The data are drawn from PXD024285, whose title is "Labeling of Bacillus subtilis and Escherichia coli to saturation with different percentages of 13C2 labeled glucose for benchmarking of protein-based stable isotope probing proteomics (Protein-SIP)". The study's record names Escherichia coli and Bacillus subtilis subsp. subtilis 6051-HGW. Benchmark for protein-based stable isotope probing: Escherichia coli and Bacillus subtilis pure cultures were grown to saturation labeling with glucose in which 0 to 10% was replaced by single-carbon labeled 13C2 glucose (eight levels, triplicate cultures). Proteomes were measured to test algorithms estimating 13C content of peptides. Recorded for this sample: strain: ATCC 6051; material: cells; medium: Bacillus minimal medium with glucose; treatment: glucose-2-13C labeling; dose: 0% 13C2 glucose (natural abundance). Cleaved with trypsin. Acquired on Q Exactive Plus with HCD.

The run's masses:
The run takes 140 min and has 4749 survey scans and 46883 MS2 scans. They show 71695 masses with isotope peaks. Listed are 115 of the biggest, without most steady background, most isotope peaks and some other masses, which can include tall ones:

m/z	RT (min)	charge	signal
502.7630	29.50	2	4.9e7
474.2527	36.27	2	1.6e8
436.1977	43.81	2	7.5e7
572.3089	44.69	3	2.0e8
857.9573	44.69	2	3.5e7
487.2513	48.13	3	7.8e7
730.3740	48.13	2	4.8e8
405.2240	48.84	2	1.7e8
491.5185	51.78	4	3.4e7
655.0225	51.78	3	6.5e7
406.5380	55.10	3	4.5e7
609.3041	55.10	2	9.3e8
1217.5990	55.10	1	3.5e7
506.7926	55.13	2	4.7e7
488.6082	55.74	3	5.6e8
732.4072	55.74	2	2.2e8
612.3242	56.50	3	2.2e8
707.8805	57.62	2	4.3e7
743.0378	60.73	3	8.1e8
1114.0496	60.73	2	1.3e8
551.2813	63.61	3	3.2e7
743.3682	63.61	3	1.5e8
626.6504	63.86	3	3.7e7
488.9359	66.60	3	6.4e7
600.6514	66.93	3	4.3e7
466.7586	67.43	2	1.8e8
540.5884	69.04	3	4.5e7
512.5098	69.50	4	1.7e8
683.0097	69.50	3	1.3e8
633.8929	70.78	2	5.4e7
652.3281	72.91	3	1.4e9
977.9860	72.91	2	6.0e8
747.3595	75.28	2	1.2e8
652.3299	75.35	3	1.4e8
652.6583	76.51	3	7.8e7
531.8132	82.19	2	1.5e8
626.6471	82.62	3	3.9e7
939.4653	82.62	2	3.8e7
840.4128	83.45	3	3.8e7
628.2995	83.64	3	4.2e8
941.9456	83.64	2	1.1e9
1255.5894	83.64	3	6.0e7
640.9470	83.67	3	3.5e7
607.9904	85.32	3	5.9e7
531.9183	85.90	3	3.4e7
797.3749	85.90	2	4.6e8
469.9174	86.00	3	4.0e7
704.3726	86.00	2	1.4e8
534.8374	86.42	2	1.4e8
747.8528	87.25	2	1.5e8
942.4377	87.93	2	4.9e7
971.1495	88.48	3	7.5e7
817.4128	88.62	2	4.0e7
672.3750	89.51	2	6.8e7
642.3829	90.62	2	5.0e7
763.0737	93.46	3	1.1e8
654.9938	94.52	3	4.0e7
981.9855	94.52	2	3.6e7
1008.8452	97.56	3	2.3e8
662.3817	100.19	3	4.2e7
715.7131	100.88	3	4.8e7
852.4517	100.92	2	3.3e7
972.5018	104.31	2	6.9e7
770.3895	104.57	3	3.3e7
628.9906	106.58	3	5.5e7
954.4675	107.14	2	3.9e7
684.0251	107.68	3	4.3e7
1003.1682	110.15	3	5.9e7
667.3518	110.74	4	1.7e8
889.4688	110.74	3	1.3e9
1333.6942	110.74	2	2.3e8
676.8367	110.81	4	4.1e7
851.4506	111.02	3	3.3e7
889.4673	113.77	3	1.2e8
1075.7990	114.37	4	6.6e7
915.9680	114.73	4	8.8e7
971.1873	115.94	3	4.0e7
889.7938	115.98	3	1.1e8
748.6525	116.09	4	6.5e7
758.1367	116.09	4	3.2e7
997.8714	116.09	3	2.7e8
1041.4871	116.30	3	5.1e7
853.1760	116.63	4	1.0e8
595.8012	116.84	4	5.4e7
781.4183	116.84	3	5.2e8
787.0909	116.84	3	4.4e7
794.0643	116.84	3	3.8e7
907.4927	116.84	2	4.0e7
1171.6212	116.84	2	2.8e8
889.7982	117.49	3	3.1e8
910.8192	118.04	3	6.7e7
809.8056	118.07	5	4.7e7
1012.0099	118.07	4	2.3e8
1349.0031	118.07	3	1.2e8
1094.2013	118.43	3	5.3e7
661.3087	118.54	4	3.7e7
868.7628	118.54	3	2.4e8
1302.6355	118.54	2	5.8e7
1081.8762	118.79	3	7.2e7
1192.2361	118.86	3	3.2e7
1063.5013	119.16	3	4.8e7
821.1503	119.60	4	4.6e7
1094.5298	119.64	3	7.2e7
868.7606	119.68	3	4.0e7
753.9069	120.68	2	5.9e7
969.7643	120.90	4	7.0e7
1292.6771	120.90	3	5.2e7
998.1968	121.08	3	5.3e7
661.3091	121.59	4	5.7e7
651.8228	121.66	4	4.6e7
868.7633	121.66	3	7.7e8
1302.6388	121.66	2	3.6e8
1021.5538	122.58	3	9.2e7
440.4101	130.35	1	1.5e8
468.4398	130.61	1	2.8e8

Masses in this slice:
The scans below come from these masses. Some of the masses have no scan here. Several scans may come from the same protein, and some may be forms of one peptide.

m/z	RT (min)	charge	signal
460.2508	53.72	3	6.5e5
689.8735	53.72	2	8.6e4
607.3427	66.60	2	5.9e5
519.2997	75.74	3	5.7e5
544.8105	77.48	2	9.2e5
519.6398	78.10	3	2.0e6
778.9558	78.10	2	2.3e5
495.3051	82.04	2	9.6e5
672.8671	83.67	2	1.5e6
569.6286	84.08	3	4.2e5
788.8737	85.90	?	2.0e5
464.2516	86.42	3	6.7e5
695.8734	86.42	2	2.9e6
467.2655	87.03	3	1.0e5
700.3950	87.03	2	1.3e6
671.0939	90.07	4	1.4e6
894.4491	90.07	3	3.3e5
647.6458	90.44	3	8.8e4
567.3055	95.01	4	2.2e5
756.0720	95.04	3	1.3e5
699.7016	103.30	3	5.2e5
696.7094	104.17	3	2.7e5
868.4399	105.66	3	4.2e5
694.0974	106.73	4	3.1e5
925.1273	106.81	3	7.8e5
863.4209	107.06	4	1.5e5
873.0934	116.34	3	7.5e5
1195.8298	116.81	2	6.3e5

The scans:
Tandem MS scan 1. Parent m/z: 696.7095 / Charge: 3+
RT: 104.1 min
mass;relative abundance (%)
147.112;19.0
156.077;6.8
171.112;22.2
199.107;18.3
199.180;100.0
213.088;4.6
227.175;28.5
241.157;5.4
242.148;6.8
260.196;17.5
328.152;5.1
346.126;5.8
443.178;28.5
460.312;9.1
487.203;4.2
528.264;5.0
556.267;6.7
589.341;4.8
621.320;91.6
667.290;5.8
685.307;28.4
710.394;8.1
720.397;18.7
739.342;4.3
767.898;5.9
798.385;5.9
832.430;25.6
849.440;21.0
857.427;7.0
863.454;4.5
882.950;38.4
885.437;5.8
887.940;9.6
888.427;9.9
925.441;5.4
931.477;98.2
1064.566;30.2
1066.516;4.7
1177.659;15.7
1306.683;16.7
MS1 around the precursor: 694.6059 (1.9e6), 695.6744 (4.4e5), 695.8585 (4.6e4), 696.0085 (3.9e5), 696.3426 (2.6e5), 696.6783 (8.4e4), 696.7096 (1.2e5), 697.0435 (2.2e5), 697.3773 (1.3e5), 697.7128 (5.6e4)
Matched peaks: y(1) +K = 147.112, y(2) +L = 260.196, y(4) +SL = 460.312, y(6) +ME = 720.397, y(7) +E = 849.440, y(9) +SK = 1064.566, y(10) +I = 1177.659, y(11) +E = 1306.683, y(12)(2+) +L = 710.394, y(13)(2+) +D = 767.898, y(14)(2+) +E = 832.430, y(15)(2+) +T = 882.950, y(16)(2+) +P = 931.477, y(16)(3+) = 621.320, b(2) +IL = 227.175, a(2) = 199.180, internal PT-CO = 171.112, internal PT = 199.107, internal PTE = 328.152, internal TED = 346.126, internal PTED = 443.178, internal EDLE = 487.203, internal PTEDLE = 685.307
Sequences that fit:
1. ILPTEDLEISKEMESLLK, probability 99%
From: Dihydrolipoyl dehydrogenase (bfmBC, P54533)

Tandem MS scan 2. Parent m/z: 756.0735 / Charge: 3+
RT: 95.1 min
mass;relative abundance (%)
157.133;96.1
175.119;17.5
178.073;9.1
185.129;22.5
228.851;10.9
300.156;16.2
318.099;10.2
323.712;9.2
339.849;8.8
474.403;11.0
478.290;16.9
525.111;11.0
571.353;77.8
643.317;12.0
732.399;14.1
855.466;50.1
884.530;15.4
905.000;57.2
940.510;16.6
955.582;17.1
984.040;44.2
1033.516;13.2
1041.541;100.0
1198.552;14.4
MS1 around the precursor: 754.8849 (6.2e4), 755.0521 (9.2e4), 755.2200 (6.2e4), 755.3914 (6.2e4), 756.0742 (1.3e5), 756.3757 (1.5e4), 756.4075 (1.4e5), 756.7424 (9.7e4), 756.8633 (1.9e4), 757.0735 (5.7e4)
Matched peaks: y(1) +R = 175.119, y(5) = 571.353, y(8) +GQK = 884.530, y(9) +A = 955.582, y(9)(2+) = 478.290, y(15)(2+) = 855.466, y(16)(2+) +V = 905.000, y(17)(2+) +A = 940.510, y(18)(2+) +S = 984.040, y(19)(2+) +D = 1041.541, y(20)(3+) +I = 732.399, b(2) +AI = 185.129, b(3) +D = 300.156, b(11) = 1198.552, a(2) = 157.133
Sequences that fit:
1. AIDSAVEELTFIAGQKPVVTR with a sodium ion in place of a proton (+21.982 Da) (unlocalised), probability 90%
From: Large ribosomal subunit protein uL5 (rplE, P12877)

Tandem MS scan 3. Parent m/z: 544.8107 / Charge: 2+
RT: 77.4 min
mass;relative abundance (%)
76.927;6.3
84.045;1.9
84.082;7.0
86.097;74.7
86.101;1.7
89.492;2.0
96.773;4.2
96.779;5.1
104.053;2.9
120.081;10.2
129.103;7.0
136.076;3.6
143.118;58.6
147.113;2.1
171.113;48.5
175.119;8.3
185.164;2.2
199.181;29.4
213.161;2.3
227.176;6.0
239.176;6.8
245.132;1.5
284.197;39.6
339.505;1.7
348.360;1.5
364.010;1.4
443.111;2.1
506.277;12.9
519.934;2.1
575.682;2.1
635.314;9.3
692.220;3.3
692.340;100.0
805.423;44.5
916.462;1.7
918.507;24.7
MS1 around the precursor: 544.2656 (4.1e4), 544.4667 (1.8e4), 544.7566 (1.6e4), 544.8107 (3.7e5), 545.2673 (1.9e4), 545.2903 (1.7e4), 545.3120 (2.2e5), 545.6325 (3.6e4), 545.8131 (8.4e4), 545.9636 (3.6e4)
Matched peaks: y(1) +R = 175.119, y(4) +SLM = 506.277, y(5) +E = 635.314, y(6) +G = 692.340, y(7) +I = 805.423, y(8) +L = 918.507, b(2) +AV = 171.113, b(3) +L = 284.197, a(2) = 143.118, internal VL-CO = 185.164, internal LI-CO = 199.181, internal VL = 213.161, internal LI = 227.176, internal LM = 245.132, immonium E-H2O = 84.045, immonium L/I = 86.097, immonium M = 104.053
Sequences that fit:
1. AVLIGESLMR, probability 99%
From: Indole-3-glycerol phosphate synthase (trpC, P03964)

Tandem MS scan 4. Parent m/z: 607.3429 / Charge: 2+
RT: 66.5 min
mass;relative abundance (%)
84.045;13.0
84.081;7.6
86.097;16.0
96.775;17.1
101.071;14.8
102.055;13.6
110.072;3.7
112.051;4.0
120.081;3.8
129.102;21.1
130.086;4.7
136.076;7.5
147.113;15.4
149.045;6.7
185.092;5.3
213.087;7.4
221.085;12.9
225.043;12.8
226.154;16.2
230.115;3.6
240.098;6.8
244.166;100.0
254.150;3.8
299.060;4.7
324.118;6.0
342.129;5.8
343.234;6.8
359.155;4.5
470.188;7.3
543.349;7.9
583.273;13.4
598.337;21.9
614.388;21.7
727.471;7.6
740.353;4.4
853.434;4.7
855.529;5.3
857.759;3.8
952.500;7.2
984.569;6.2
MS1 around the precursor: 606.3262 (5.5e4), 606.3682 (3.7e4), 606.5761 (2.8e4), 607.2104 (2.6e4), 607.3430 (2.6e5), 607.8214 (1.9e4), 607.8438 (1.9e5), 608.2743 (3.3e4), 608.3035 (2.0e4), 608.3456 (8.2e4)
Matched peaks: y(1) +K = 147.113, y(2) +P = 244.166, y(3) +V = 343.234, y(5) +SL = 543.349, y(6) +A = 614.388, y(7) +I = 727.471, y(8) +Q = 855.529, y(9) +E = 984.569, b(2) +QT = 230.115, b(3) +E = 359.155, y(1)-H2O = 129.102, y(1)-NH3 = 130.086, y(2)-H2O = 226.154, b(2)-NH3 = 213.087, b(3)-NH3 = 342.129, b(4)-NH3 = 470.188, b(5)-NH3 = 583.273, b(7)-H2O = 740.353, b(8)-H2O = 853.434, a(1) = 101.071, parent-H2O(2+) = 598.337, immonium E-H2O = 84.045, immonium K-NH3 = 84.081, immonium L/I = 86.097, immonium E = 102.055
Sequences that fit:
1. QTEQIASLVPK, probability 99%
From: Indole-3-glycerol phosphate synthase (trpC, P03964)

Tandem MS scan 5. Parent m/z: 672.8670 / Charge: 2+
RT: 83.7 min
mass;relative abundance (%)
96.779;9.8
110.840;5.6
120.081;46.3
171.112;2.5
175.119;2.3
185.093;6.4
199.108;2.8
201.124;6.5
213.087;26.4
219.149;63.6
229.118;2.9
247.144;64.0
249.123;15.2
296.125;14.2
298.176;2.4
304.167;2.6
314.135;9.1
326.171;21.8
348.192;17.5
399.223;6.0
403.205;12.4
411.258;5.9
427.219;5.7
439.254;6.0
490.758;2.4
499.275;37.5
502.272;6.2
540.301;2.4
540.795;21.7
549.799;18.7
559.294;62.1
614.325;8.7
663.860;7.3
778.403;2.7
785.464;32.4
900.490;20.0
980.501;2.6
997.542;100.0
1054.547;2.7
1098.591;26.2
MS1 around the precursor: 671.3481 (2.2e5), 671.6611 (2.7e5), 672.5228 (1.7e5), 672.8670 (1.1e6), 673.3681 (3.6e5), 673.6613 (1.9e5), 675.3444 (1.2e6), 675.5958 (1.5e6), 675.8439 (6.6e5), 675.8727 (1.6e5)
Matched peaks: y(1) +R = 175.119, y(3) +NN = 403.205, y(4) +V = 502.272, y(5) +G = 559.294, y(7) +IL = 785.464, y(8) +D = 900.490, y(9) +P = 997.542, y(9)(2+) = 499.275, y(10) +T = 1098.591, y(10)(2+) = 549.799, b(2) +VF = 247.144, b(3) +T = 348.192, y(9)-NH3(2+) = 490.758, y(10)-H2O(2+) = 540.795, y(11)-H2O(2+) = 614.325, a(2) = 219.149, parent-H2O(2+) = 663.860, internal LG = 171.112, internal PD-CO = 185.093, internal TP = 199.108, internal DI-CO = 201.124, internal PD = 213.087, internal DI = 229.118, internal FT = 249.123, internal TPD-H2O = 296.125, internal TPD = 314.135, internal PDI = 326.171, internal DILG = 399.223, internal TPDI = 427.219, internal PDIL = 439.254, immonium F = 120.081
Sequences that fit:
1. VFTPDILGVNNR, probability 99%
From: Indole-3-glycerol phosphate synthase (trpC, P03964)

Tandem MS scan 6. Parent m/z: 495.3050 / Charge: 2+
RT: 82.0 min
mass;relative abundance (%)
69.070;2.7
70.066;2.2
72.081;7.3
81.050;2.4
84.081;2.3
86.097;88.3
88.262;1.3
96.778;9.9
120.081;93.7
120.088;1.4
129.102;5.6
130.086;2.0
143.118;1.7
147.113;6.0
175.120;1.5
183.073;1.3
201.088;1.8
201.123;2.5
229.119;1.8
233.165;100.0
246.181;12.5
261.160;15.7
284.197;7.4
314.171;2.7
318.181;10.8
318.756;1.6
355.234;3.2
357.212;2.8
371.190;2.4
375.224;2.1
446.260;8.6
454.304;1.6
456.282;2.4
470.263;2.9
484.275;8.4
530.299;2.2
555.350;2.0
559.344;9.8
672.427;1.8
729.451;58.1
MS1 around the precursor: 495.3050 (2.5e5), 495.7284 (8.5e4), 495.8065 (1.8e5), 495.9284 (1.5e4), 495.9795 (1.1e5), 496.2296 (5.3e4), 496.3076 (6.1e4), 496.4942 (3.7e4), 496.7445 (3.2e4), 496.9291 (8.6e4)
Matched peaks: y(1) +K = 147.113, y(2) +V = 246.181, y(3) +E = 375.224, y(4) +A = 446.260, y(5) +I = 559.344, y(6) +L = 672.427, y(7) +G = 729.451, b(2) +FI = 261.160, b(3) +G = 318.181, y(1)-H2O = 129.102, y(1)-NH3 = 130.086, y(3)-H2O = 357.212, a(2) = 233.165, internal AE = 201.088, internal EV-CO = 201.123, internal EV = 229.119, internal IGL = 284.197, internal IAE = 314.171, internal GLIA = 355.234, immonium V = 72.081, immonium K-NH3 = 84.081, immonium L/I = 86.097, immonium F = 120.081
Sequences that fit:
1. FIGLIAEVK, probability 99%
From: Indole-3-glycerol phosphate synthase (trpC, P03964)

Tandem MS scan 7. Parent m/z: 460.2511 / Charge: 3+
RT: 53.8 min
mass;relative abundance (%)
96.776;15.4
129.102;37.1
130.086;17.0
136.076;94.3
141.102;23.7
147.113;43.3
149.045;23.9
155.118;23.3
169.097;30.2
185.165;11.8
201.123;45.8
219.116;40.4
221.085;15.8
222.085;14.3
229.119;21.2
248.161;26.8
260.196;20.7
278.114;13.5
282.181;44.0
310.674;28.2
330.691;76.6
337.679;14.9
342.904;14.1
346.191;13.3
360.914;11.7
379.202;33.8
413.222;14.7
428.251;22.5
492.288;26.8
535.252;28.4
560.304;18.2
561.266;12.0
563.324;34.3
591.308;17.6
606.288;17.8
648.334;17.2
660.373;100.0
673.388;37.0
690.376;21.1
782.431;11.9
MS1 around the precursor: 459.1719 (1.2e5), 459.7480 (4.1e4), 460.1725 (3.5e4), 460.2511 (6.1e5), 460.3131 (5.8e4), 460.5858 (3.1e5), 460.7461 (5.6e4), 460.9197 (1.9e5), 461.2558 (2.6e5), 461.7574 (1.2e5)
Matched peaks: y(1) +K = 147.113, y(2) +T = 248.161, y(3) +M = 379.202, y(4) +L = 492.288, y(5) +A = 563.324, y(6) +P = 660.373, y(6)(2+) = 330.691, b(2) +YN = 278.114, b(4) +KE = 535.252, b(5) +I = 648.334, y(1)-H2O = 129.102, y(1)-NH3 = 130.086, internal AP-CO = 141.102, internal AP = 169.097, internal IAP = 282.181, internal PALM = 413.222, immonium Y = 136.076
Sequences that fit:
1. YNKEIAPALMTK, probability 99%
From: Large ribosomal subunit protein uL5 (rplE, P12877)

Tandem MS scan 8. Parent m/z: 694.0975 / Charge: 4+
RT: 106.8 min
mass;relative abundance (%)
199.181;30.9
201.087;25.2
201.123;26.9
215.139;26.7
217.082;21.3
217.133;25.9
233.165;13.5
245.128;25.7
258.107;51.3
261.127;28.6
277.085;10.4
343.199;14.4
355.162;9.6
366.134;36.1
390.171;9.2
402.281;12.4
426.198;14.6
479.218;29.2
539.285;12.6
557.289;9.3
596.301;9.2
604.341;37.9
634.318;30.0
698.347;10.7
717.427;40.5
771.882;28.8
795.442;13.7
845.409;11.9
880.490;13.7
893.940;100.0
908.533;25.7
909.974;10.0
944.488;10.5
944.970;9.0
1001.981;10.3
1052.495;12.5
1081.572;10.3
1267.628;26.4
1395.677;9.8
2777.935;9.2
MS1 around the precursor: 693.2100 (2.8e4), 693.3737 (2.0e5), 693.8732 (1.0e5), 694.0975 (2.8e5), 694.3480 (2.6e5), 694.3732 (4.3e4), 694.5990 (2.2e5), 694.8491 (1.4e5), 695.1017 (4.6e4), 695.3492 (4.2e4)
Matched peaks: y(3) +VKR = 402.281, y(5) +SD = 604.341, y(6) +L = 717.427, y(7) +Y = 880.490, y(9) +NS = 1081.572, y(11) +GE = 1267.628, y(11)(2+) = 634.318, y(12) +Q = 1395.677, y(12)(2+) = 698.347, y(13)(2+) +F = 771.882, y(14)(2+) +F = 845.409, y(15)(2+) +P = 893.940, y(15)(3+) = 596.301, y(17)(2+) +DT = 1001.981, y(18)(2+) +T = 1052.495, b(3) +ADA = 258.107, b(6) +ISV = 557.289, b(6)-H2O = 539.285, internal IS = 201.123, internal LT = 215.139, internal TD = 217.082, internal PF-CO = 217.133, internal PF = 245.128, internal DVK = 343.199
Sequences that fit:
1. ADAISVLTDTPFFQGENSYLSDVKR, probability 65%
2. ADALSVLTDTPFFQGENSYLSDVKR, probability 35%
From: Indole-3-glycerol phosphate synthase (trpC, P03964)

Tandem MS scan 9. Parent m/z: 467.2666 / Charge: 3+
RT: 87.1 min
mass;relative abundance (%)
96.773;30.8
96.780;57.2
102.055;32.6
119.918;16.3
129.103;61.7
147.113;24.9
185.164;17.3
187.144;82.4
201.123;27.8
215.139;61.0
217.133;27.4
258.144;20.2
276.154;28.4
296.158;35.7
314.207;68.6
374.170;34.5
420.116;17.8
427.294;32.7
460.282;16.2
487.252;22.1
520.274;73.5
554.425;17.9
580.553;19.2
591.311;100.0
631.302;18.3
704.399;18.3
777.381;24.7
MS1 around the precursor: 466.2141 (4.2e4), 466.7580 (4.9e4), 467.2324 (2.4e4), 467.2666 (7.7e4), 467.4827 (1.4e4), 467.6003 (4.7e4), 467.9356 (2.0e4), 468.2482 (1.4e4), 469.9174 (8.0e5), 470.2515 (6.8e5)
Matched peaks: y(1) +K = 147.113, y(2) +E = 276.154, y(4) +PF = 520.274, y(6) +EQ = 777.381, y(8)(2+) +PV = 487.252, b(2) +TL = 215.139, b(3) +V = 314.207, b(4) +L = 427.294, y(1)-H2O = 129.103, y(2)-H2O = 258.144, y(5)-NH3 = 631.302, a(2) = 187.144, internal PFE = 374.170, immonium E = 102.055
Sequences that fit:
1. TLVLPVEQPFEK, probability 99%
From: Indole-3-glycerol phosphate synthase (trpC, P03964)

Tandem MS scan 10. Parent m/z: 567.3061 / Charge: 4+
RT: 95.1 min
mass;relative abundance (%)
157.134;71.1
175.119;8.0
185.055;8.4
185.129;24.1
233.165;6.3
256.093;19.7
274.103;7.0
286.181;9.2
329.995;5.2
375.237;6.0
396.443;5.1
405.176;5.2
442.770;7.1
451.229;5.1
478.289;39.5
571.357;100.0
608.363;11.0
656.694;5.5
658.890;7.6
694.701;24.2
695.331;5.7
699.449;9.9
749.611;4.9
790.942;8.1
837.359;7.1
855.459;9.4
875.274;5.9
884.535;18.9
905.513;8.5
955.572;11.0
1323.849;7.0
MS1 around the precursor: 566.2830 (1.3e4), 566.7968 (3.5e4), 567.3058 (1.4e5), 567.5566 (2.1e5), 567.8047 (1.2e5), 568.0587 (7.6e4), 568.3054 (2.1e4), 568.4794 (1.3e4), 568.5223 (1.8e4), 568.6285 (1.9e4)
The same neutral mass as scan 2, in a different charge state and at about the same time. A modification may sit on another residue here, which would move the fragments between the two sites. Shared peaks include that scan's b(2), y(1), y(5), y(8), y(9), y(9)(2+) and y(15)(2+).
Matched peaks: y(1) +R = 175.119, y(3) +VT = 375.237, y(5) +PV = 571.357, y(5)(2+) = 286.181, y(6) +K = 699.449, y(8) +GQ = 884.535, y(8)(2+) = 442.770, y(9) +A = 955.572, y(9)(2+) = 478.289, y(11)(2+) +FI = 608.363, y(12)(2+) +T = 658.890, y(14)(2+) +E[+21.9819]L = 790.942, y(15)(2+) +E = 855.459, y(19)(3+) = 694.701, b(2) +AI = 185.129, b(8) = 837.359, a(2) = 157.134, internal DSA-H2O = 256.093, internal DSA = 274.103
Sequences that fit:
1. AIDSAVEELTFIAGQKPVVTR plus a sodium ion in place of a proton (+21.982 Da), site not determined, probability 90%
From: Large ribosomal subunit protein uL5 (rplE, P12877)

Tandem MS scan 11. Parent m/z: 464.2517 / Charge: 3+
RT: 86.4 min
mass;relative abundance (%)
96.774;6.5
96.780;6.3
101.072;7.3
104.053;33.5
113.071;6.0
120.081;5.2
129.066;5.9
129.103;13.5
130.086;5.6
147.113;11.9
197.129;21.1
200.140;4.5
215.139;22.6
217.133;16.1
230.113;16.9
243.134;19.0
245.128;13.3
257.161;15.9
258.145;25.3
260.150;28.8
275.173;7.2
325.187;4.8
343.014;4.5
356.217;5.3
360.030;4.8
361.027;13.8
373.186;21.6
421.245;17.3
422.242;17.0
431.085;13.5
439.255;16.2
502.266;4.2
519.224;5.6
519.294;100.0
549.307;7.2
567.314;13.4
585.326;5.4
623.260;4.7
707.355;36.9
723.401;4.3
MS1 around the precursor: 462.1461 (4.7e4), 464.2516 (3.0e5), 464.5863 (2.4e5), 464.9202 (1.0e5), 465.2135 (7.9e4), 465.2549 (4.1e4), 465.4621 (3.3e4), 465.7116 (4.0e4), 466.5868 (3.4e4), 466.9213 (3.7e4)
Matched peaks: y(1) +K = 147.113, y(2) +Q = 275.173, y(3) +F = 422.242, y(4) +P = 519.294, y(4)(2+) = 260.150, y(6) +GM = 707.355, b(2) +EL = 243.134, b(3) +L = 356.217, b(5) +TQ = 585.326, y(1)-H2O = 129.103, y(1)-NH3 = 130.086, y(2)-H2O = 257.161, y(2)-NH3 = 258.145, y(4)-NH3 = 502.266, b(4)-H2O = 439.255, b(5)-H2O = 567.314, b(7)-H2O = 723.401, a(2) = 215.139, internal PF-CO = 217.133, internal TQ = 230.113, internal PF = 245.128, internal PFQ = 373.186, immonium Q = 101.072, immonium M = 104.053, immonium F = 120.081
Sequences that fit:
1. ELLTQVGMPFQK, probability 99%
From: Large ribosomal subunit protein uL5 (rplE, P12877)

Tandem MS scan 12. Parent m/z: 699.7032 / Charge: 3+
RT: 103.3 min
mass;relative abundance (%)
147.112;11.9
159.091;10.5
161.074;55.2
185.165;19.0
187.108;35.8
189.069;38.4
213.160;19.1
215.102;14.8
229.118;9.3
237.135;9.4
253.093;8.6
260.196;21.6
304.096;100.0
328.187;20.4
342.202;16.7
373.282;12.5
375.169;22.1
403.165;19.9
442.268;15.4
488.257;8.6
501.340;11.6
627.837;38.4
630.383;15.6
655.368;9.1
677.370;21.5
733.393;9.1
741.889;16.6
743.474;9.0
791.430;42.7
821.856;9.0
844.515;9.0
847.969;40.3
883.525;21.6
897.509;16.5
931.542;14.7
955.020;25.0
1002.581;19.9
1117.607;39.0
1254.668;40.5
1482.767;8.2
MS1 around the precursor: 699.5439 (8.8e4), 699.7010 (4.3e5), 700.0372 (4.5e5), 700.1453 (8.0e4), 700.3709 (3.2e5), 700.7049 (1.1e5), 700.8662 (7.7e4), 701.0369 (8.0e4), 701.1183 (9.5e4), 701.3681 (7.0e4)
Matched peaks: y(1) +K = 147.112, y(2) +L = 260.196, y(3) +I = 373.282, y(4) +Q = 501.340, y(5) +E = 630.383, y(6) +L = 743.474, y(7) +T = 844.515, y(8) +S = 931.542, y(9) +A = 1002.581, y(10) +D = 1117.607, y(11) +H = 1254.668, y(11)(2+) = 627.837, y(12)(2+) +V = 677.370, y(13) +E = 1482.767, y(13)(2+) = 741.889, y(14)(2+) +V = 791.430, y(15)(2+) +L = 847.969, y(16)(2+) +V = 897.509, y(17)(2+) +D = 955.020, b(2) +GM = 189.069, b(3) +D = 304.096, b(4) +V = 403.165, a(2) = 161.074, a(4) = 375.169, internal VL-CO = 185.165, internal DV-CO = 187.108, internal VL = 213.160, internal DV = 215.102, internal VE = 229.118, internal VH = 237.135, internal HD = 253.093, internal DVL = 328.187, internal LVE = 342.202
Sequences that fit:
1. GMDVLVEVHDASTLEQILK, probability 99%
From: Indole-3-glycerol phosphate synthase (trpC, P03964)

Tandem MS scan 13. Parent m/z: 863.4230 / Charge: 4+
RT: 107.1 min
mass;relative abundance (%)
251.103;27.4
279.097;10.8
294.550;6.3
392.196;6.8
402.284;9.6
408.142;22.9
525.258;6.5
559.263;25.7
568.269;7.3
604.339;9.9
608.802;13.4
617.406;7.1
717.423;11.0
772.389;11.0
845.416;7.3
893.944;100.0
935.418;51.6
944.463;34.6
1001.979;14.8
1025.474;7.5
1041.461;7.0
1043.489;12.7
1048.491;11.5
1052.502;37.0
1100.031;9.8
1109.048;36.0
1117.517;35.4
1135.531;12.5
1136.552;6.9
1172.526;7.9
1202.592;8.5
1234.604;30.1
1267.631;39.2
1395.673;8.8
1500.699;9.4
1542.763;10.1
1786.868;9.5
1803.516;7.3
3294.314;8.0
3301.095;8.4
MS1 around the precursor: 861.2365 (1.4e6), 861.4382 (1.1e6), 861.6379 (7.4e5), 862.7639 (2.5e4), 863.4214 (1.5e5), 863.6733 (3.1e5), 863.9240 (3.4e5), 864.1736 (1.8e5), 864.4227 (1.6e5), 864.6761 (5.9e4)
Matched peaks: y(3) +VKR = 402.284, y(5) +SD = 604.339, y(6) +L = 717.423, y(11) = 1267.631, y(12) +Q = 1395.673, y(13) +F = 1542.763, y(14)(2+) +F = 845.416, y(15) +P = 1786.868, y(15)(2+) = 893.944, y(16)(2+) +T = 944.463, y(17)(2+) +D = 1001.979, y(18)(2+) +T = 1052.502, y(19)(2+) +L = 1109.048, b(2) +DY = 279.097, b(3) +E = 408.142, b(9) = 935.418, b(10) +I = 1048.491, b(11) +S = 1135.531, b(11)(2+) = 568.269, b(12) +V = 1234.604, y(18)-H2O(2+) = 1043.489, y(19)-H2O(2+) = 1100.031, b(11)-H2O = 1117.517, b(11)-H2O(2+) = 559.263, b(12)-H2O(2+) = 608.802, a(2) = 251.103, internal PFF = 392.196
Sequences that fit:
1. DYEAAKADAISVLTDTPFFQGENSYLSDVKR, probability 99%
From: Indole-3-glycerol phosphate synthase (trpC, P03964)

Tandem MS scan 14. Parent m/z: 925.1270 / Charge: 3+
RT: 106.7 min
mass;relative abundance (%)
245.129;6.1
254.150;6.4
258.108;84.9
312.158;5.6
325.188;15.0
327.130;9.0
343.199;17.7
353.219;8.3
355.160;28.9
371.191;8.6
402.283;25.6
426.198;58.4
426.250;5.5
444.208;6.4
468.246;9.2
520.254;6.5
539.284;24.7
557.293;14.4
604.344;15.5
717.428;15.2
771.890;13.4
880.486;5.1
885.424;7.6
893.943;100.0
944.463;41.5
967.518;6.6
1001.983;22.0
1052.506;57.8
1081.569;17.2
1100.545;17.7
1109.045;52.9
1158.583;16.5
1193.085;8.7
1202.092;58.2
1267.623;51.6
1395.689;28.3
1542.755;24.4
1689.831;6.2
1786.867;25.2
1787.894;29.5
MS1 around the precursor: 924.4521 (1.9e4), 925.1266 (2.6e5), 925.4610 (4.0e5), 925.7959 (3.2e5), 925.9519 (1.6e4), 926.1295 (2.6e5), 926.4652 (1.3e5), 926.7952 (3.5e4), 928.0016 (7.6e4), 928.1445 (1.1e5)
Compared with scan 13, this peptide measures about 677.30 Da lighter. Recurring here: that scan's y(12), y(13), y(15), y(15)(2+), y(16)(2+), y(17)(2+), y(18)(2+) and y(19)(2+). Shifted by that mass: that scan's b(9) to 258.108 (b(3) here), b(10) to 371.191 (b(4) here), b(12) to 557.293 (b(6) here).
Matched peaks: y(3) +VKR = 402.283, y(5) +SD = 604.344, y(6) +L = 717.428, y(7) +Y = 880.486, y(8) +S = 967.518, y(9) +N = 1081.569, y(11) +GE = 1267.623, y(12) +Q = 1395.689, y(13) +F = 1542.755, y(13)(2+) = 771.890, y(14) +F = 1689.831, y(15) +P = 1786.867, y(15)(2+) = 893.943, y(16)(2+) +T = 944.463, y(17)(2+) +D = 1001.983, y(18)(2+) +T = 1052.506, y(19)(2+) +L = 1109.045, y(20)(2+) +V = 1158.583, y(21)(2+) +S = 1202.092, b(3) +ADA = 258.108, b(4) +I = 371.191, b(6) +SV = 557.293, y(15)-NH3(2+) = 885.424, y(19)-NH3(2+) = 1100.545, y(21)-H2O(2+) = 1193.085, b(6)-H2O = 539.284, a(4) = 343.199, internal PF = 245.129, internal PFFQ = 520.254
Sequences that fit:
1. ADAISVLTDTPFFQGENSYLSDVKR, probability 65%
2. ADALSVLTDTPFFQGENSYLSDVKR, probability 35%
From: Indole-3-glycerol phosphate synthase (trpC, P03964)

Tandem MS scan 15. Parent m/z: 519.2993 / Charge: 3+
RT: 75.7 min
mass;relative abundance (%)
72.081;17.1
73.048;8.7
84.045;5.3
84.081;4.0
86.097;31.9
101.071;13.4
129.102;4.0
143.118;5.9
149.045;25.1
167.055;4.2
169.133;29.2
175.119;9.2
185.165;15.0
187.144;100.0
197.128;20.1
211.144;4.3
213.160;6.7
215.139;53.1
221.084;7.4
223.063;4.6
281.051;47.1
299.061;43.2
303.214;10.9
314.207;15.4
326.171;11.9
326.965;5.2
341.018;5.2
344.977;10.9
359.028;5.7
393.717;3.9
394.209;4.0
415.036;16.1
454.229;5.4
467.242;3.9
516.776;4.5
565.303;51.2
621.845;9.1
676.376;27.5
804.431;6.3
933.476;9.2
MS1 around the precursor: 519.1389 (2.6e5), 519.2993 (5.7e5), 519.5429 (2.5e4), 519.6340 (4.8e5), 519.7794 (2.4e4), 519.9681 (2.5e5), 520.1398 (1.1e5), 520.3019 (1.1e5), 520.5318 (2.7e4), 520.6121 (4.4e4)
Compared with scan 9, this peptide measures about 156.10 Da heavier. The peaks in common include scan 9's b(2) and b(3). Moved by the same mass, divided by the ion's charge: scan 9's y(1) to 303.214 (y(2) here), y(4) to 676.376 (y(5) here), y(6) to 933.476 (y(7) here), y(8)(2+) to 565.303 (y(9)(2+) here).
Matched peaks: y(1) +R = 175.119, y(2) +K = 303.214, y(5) +PFE = 676.376, y(6) +Q = 804.431, y(7) +E = 933.476, y(7)(2+) = 467.242, y(8)(2+) +V = 516.776, y(9)(2+) +P = 565.303, y(10)(2+) +L = 621.845, b(2) +TL = 215.139, b(3) +V = 314.207, y(6)-H2O(2+) = 393.717, y(6)-NH3(2+) = 394.209, b(2)-H2O = 197.128, a(2) = 187.144, internal LV-CO = 185.165, internal LP = 211.144, internal LV = 213.160, internal PVE = 326.171, internal PVEQ = 454.229, immonium V = 72.081, immonium E-H2O = 84.045, immonium K-NH3 = 84.081, immonium L/I = 86.097, immonium Q = 101.071
Sequences that fit:
1. TLVLPVEQPFEKR, probability 99%
From: Indole-3-glycerol phosphate synthase (trpC, P03964)

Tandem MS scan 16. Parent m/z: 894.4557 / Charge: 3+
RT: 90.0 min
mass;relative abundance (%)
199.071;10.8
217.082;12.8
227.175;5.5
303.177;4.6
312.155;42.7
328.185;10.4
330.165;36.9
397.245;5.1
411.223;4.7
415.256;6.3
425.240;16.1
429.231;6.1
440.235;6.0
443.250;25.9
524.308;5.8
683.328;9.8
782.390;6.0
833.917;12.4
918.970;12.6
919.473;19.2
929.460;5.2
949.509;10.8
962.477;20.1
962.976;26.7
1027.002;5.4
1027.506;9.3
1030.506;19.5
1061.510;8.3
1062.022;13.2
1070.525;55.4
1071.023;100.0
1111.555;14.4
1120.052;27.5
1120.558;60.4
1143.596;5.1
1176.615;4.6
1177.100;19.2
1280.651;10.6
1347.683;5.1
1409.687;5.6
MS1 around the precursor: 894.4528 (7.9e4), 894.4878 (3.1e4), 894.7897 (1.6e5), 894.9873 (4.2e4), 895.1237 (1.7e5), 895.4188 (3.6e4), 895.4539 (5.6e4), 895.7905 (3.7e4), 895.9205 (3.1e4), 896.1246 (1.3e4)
Matched peaks: y(3) +GAR = 303.177, y(4) +H = 440.235, y(6) +NE = 683.328, y(7) +V = 782.390, y(8) +F = 929.460, y(9) +T = 1030.506, y(10) +L = 1143.596, y(11) +H = 1280.651, y(12) +E = 1409.687, y(15)(2+) +GSL = 833.917, y(17)(2+) +GI = 918.970, y(18)(2+) +S = 962.477, y(19)(2+) +E = 1027.002, y(20)(2+) +S = 1070.525, y(21)(2+) +V = 1120.052, y(22)(2+) +L = 1176.615, b(2) +ES = 217.082, b(3) +L = 330.165, b(4) +L = 443.250, y(20)-H2O(2+) = 1061.510, y(20)-NH3(2+) = 1062.022, y(21)-NH3(2+) = 1111.555, b(2)-H2O = 199.071, b(3)-H2O = 312.155, b(4)-H2O = 425.240, b(5)-H2O = 524.308, a(4) = 415.256, internal LL = 227.175, internal LVSE = 429.231, y(17)(2+) 13C = 919.473, y(18)(2+) 13C = 962.976, y(19)(2+) 13C = 1027.506, y(20)(2+) 13C = 1071.023, y(21)(2+) 13C = 1120.558
Sequences that fit:
1. ESLLVSESGIGSLEHLTFVNEHGAR, probability 99%
From: Indole-3-glycerol phosphate synthase (trpC, P03964)

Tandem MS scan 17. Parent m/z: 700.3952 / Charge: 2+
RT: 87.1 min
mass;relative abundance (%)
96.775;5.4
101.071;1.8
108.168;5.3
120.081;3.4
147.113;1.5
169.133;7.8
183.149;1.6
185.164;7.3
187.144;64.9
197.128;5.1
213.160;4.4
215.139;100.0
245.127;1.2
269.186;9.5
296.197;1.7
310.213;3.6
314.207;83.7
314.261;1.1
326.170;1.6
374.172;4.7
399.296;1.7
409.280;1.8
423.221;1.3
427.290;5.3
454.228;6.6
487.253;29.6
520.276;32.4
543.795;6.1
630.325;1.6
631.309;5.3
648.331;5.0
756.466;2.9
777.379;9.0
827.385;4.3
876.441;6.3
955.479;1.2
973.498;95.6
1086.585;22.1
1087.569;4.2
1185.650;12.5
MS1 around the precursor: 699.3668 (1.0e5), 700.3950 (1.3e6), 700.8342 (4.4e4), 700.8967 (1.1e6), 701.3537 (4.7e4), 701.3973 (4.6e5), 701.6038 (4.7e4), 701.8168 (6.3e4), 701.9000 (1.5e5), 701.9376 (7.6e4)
The same neutral mass as scan 9, at another charge and at about the same time. Shared peaks include that scan's b(2), b(3), b(4), y(1), y(4), y(6) and y(8)(2+).
Matched peaks: y(1) +K = 147.113, y(3) +FE = 423.221, y(4) +P = 520.276, y(5) +Q = 648.331, y(6) +E = 777.379, y(7) +V = 876.441, y(8) +P = 973.498, y(8)(2+) = 487.253, y(9) +L = 1086.585, y(9)(2+) = 543.795, y(10) +V = 1185.650, b(2) +TL = 215.139, b(3) +V = 314.207, b(4) +L = 427.290, y(5)-H2O = 630.325, y(5)-NH3 = 631.309, y(8)-H2O = 955.479, b(2)-H2O = 197.128, b(3)-H2O = 296.197, b(4)-H2O = 409.280, a(2) = 187.144, a(4) = 399.296, internal LV-CO = 185.164, internal LV = 213.160, internal PF = 245.127, internal VLP = 310.213, internal PVE = 326.170, internal PFE = 374.172, internal PVEQ = 454.228, immonium Q = 101.071, immonium F = 120.081
Sequences that fit:
1. TLVLPVEQPFEK, probability 99%
From: Indole-3-glycerol phosphate synthase (trpC, P03964)

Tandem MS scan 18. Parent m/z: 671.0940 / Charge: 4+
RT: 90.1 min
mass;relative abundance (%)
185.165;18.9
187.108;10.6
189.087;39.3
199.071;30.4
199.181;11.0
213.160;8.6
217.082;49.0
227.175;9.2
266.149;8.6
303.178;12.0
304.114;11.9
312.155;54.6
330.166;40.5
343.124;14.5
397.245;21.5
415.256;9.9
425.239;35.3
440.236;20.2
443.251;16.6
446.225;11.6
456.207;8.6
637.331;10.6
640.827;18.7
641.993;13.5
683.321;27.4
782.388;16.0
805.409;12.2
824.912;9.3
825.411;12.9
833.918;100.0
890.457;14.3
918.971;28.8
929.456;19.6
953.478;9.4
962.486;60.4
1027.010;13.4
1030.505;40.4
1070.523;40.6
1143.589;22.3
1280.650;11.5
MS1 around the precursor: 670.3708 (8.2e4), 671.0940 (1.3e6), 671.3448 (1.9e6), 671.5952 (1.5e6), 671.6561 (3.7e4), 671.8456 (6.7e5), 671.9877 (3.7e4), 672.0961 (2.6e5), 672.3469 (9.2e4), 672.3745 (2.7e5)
Same neutral mass as scan 16, in a different charge state and at about the same time. Shared peaks include scan 16's y(9), y(10), y(11), y(15)(2+), y(17)(2+), y(18)(2+), y(19)(2+) and y(20)(2+).
Matched peaks: y(3) +GAR = 303.178, y(4) +H = 440.236, y(6) +NE = 683.321, y(7) +V = 782.388, y(8) +F = 929.456, y(9) +T = 1030.505, y(10) +L = 1143.589, y(11) +H = 1280.650, y(11)(2+) = 640.827, y(14)(2+) +SLE = 805.409, y(15)(2+) +G = 833.918, y(16)(2+) +I = 890.457, y(17)(2+) +G = 918.971, y(18)(2+) +S = 962.486, y(18)(3+) = 641.993, y(19)(2+) +E = 1027.010, y(20)(2+) +S = 1070.523, b(2) +ES = 217.082, b(3) +L = 330.166, b(4) +L = 443.251, y(15)-H2O(2+) = 824.912, y(15)-NH3(2+) = 825.411, y(18)-H2O(2+) = 953.478, b(2)-H2O = 199.071, b(3)-H2O = 312.155, b(4)-H2O = 425.239, a(2) = 189.087, a(4) = 415.256, internal LV-CO = 185.165, internal VS = 187.108, internal LL-CO = 199.181, internal LV = 213.160, internal LL = 227.175, internal SES = 304.114
Sequences that fit:
1. ESLLVSESGIGSLEHLTFVNEHGAR, probability 99%
From: Indole-3-glycerol phosphate synthase (trpC, P03964)

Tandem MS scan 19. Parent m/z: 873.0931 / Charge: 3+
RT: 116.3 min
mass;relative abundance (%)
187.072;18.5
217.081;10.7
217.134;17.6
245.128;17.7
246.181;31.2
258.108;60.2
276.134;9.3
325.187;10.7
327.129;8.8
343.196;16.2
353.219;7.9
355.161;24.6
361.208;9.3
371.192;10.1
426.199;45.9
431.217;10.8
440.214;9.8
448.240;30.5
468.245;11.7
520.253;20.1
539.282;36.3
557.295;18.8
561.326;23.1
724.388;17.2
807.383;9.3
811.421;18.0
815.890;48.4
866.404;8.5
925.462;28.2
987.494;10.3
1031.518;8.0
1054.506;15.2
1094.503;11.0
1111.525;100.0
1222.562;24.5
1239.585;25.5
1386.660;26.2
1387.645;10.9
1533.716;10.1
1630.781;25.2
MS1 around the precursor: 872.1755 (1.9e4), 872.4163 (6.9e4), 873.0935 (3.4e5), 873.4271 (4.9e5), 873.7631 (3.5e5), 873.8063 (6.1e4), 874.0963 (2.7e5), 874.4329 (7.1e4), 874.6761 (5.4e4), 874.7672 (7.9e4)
Matched peaks: y(2) +VK = 246.181, y(3) +D = 361.208, y(4) +S = 448.240, y(5) +L = 561.326, y(6) +Y = 724.388, y(7) +S = 811.421, y(8) +N = 925.462, y(9) +E = 1054.506, y(10) +G = 1111.525, y(11) +Q = 1239.585, y(12) +F = 1386.660, y(13) +F = 1533.716, y(14) +P = 1630.781, y(14)(2+) = 815.890, b(2) +AD = 187.072, b(3) +A = 258.108, b(4) +I = 371.192, b(6) +SV = 557.295, b(10) = 987.494, y(3)-H2O = 343.196, y(4)-NH3 = 431.217, y(10)-NH3 = 1094.503, y(11)-NH3 = 1222.562, y(14)-NH3(2+) = 807.383, b(5)-H2O = 440.214, b(6)-H2O = 539.282, internal TD = 217.081, internal PF-CO = 217.134, internal PF = 245.128, internal FQ = 276.134, internal PFFQ = 520.253
Sequences that fit:
1. ADAISVLTDTPFFQGENSYLSDVK, probability 65%
2. ADALSVLTDTPFFQGENSYLSDVK, probability 35%
From: Indole-3-glycerol phosphate synthase (trpC, P03964)

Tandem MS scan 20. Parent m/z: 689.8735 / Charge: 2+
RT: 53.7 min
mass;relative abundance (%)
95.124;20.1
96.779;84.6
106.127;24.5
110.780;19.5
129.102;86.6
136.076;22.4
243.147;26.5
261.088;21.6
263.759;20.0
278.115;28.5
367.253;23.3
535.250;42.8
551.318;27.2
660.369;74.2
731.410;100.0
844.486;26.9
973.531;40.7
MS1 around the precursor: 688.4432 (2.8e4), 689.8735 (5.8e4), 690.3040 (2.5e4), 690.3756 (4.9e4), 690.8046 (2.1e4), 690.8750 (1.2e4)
The same neutral mass as scan 7, at another charge and at about the same time. The peaks in common include scan 7's b(2), b(4) and y(6).
Matched peaks: y(6) = 660.369, y(7) +A = 731.410, y(8) +I = 844.486, y(9) +E = 973.531, y(10)(2+) +K = 551.318, b(2) +YN = 278.115, b(4) +KE = 535.250, y(1)-H2O = 129.102, b(2)-NH3 = 261.088, internal NK = 243.147, immonium Y = 136.076
Sequences that fit:
1. YNKEIAPALMTK, probability 90%
From: Large ribosomal subunit protein uL5 (rplE, P12877)

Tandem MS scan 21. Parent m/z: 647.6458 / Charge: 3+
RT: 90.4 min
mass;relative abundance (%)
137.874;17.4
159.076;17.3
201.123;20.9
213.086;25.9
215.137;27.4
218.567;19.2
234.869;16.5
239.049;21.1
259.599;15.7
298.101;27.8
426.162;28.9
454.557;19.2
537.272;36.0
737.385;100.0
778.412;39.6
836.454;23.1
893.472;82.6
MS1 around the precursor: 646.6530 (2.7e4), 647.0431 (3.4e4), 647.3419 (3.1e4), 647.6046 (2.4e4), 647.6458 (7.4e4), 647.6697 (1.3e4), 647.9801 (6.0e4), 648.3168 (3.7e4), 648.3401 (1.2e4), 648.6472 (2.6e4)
Matched peaks: y(4) = 537.272, y(6) +SL = 737.385, y(7) +V = 836.454, y(8) +G = 893.472, b(3)-H2O = 298.101, b(4)-H2O = 426.162, internal SL = 201.123
Sequences that fit:
1. EADQFGVETAGVSLNFEK, probability 60%
From: Dihydrolipoyl dehydrogenase (bfmBC, P54533), if the peptide is right

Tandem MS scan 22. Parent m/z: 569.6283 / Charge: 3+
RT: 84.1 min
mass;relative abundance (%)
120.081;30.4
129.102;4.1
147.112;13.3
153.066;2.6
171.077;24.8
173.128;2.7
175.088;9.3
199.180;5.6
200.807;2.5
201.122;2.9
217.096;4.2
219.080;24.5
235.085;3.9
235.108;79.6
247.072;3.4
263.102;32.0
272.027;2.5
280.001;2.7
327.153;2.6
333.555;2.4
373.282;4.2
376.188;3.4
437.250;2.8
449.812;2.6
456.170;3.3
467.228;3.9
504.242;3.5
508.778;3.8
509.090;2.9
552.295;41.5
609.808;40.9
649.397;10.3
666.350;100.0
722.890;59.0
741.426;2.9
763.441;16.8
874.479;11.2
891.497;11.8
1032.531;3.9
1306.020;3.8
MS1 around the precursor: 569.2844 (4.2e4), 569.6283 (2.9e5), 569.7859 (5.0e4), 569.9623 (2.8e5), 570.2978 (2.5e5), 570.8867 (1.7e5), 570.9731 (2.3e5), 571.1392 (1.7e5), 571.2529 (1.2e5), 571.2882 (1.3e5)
Matched peaks: y(8)(2+) = 508.778, y(9)(2+) +S = 552.295, y(10)(2+) +D = 609.808, y(11)(2+) +I = 666.350, y(12)(2+) +I = 722.890, b(2) +DF = 263.102, b(3) +I = 376.188, a(2) = 235.108, internal SL-CO = 173.128, internal SL = 201.122, immonium F = 120.081
Sequences that fit:
1. DFIIDSLQVEESRR, probability 90%
From: a variant or close relative of Indole-3-glycerol phosphate synthase (trpC, P03964)

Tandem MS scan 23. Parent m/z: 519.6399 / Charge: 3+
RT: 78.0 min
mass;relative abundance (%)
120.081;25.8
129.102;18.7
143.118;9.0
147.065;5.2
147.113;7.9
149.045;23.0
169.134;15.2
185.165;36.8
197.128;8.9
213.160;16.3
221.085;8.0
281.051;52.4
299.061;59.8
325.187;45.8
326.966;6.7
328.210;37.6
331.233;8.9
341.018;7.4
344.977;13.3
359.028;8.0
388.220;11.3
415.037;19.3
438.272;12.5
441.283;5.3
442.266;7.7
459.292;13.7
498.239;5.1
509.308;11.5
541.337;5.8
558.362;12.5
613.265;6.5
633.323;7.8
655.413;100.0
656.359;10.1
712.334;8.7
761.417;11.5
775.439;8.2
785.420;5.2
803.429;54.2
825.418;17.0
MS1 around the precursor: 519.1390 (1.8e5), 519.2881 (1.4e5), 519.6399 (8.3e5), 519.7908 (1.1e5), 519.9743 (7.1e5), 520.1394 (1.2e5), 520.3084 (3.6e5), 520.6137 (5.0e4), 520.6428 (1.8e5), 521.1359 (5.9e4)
Matched peaks: y(1) +K = 147.113, y(3) +IA = 331.233, y(4) +Q = 459.292, y(5) +V = 558.362, y(6) +P = 655.413, y(6)(2+) = 328.210, b(5) = 541.337, b(6) +D = 656.359, b(7) +F = 803.429, y(1)-H2O = 129.102, y(4)-H2O = 441.283, y(4)-NH3 = 442.266, b(7)-H2O = 785.420, a(2) = 143.118, a(7) = 775.439, internal PVQ = 325.187, internal PVQI = 438.272, internal PVQIA = 509.308, immonium F = 120.081
Sequences that fit:
1. GLIKEDFVPVQIAK, probability 99%
From: Indole-3-glycerol phosphate synthase (trpC, P03964)

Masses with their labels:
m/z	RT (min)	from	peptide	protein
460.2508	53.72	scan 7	YNKEIAPALMTK	rplE
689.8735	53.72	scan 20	YNKEIAPALMTK	rplE
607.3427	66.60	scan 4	QTEQIASLVPK	trpC
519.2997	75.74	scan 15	TLVLPVEQPFEKR	trpC
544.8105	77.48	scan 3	AVLIGESLMR	trpC
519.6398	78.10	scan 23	GLIKEDFVPVQIAK	trpC
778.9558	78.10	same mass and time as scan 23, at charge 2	GLIKEDFVPVQIAK	trpC
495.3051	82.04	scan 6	FIGLIAEVK	trpC
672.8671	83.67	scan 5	VFTPDILGVNNR	trpC
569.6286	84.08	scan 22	DFIIDSLQVEESRR	a variant or close relative of trpC
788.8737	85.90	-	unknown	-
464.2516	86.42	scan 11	ELLTQVGMPFQK	rplE
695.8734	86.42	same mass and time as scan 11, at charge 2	ELLTQVGMPFQK	rplE
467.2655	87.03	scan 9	TLVLPVEQPFEK	trpC
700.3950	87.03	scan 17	TLVLPVEQPFEK	trpC
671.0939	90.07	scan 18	ESLLVSESGIGSLEHLTFVNEHGAR	trpC
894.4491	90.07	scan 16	ESLLVSESGIGSLEHLTFVNEHGAR	trpC
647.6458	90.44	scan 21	EADQFGVETAGVSLNFEK (uncertain)	bfmBC, if the peptide is right
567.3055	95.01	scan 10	AIDSAVEELTFIAGQKPVVTR with a sodium ion in place of a proton (+21.982 Da); the site is not settled	rplE
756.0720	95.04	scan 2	AIDSAVEELTFIAGQKPVVTR with a sodium ion in place of a proton (+21.982 Da); the site is not settled	rplE
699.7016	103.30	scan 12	GMDVLVEVHDASTLEQILK	trpC
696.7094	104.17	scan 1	ILPTEDLEISKEMESLLK	bfmBC
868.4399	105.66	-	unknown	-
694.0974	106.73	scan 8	ADAISVLTDTPFFQGENSYLSDVKR (I or L uncertain)	trpC
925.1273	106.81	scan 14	ADAISVLTDTPFFQGENSYLSDVKR (I or L uncertain)	trpC
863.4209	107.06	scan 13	DYEAAKADAISVLTDTPFFQGENSYLSDVKR	trpC
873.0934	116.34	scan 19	ADAISVLTDTPFFQGENSYLSDVK (I or L uncertain)	trpC
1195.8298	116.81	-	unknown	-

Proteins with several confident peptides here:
- Scans 2, 7, 10, 11 and 20: 3 peptides of Large ribosomal subunit protein uL5 (rplE, P12877). These scans cover residues 8-19, 49-69 and 168-179 of its 179 residues.
- Scans 3, 4, 5, 6, 8, 9, 12, 13, 14, 15, 16, 17, 18, 19, 22 and 23: 13 peptides of Indole-3-glycerol phosphate synthase (trpC, P03964) or of its close relatives.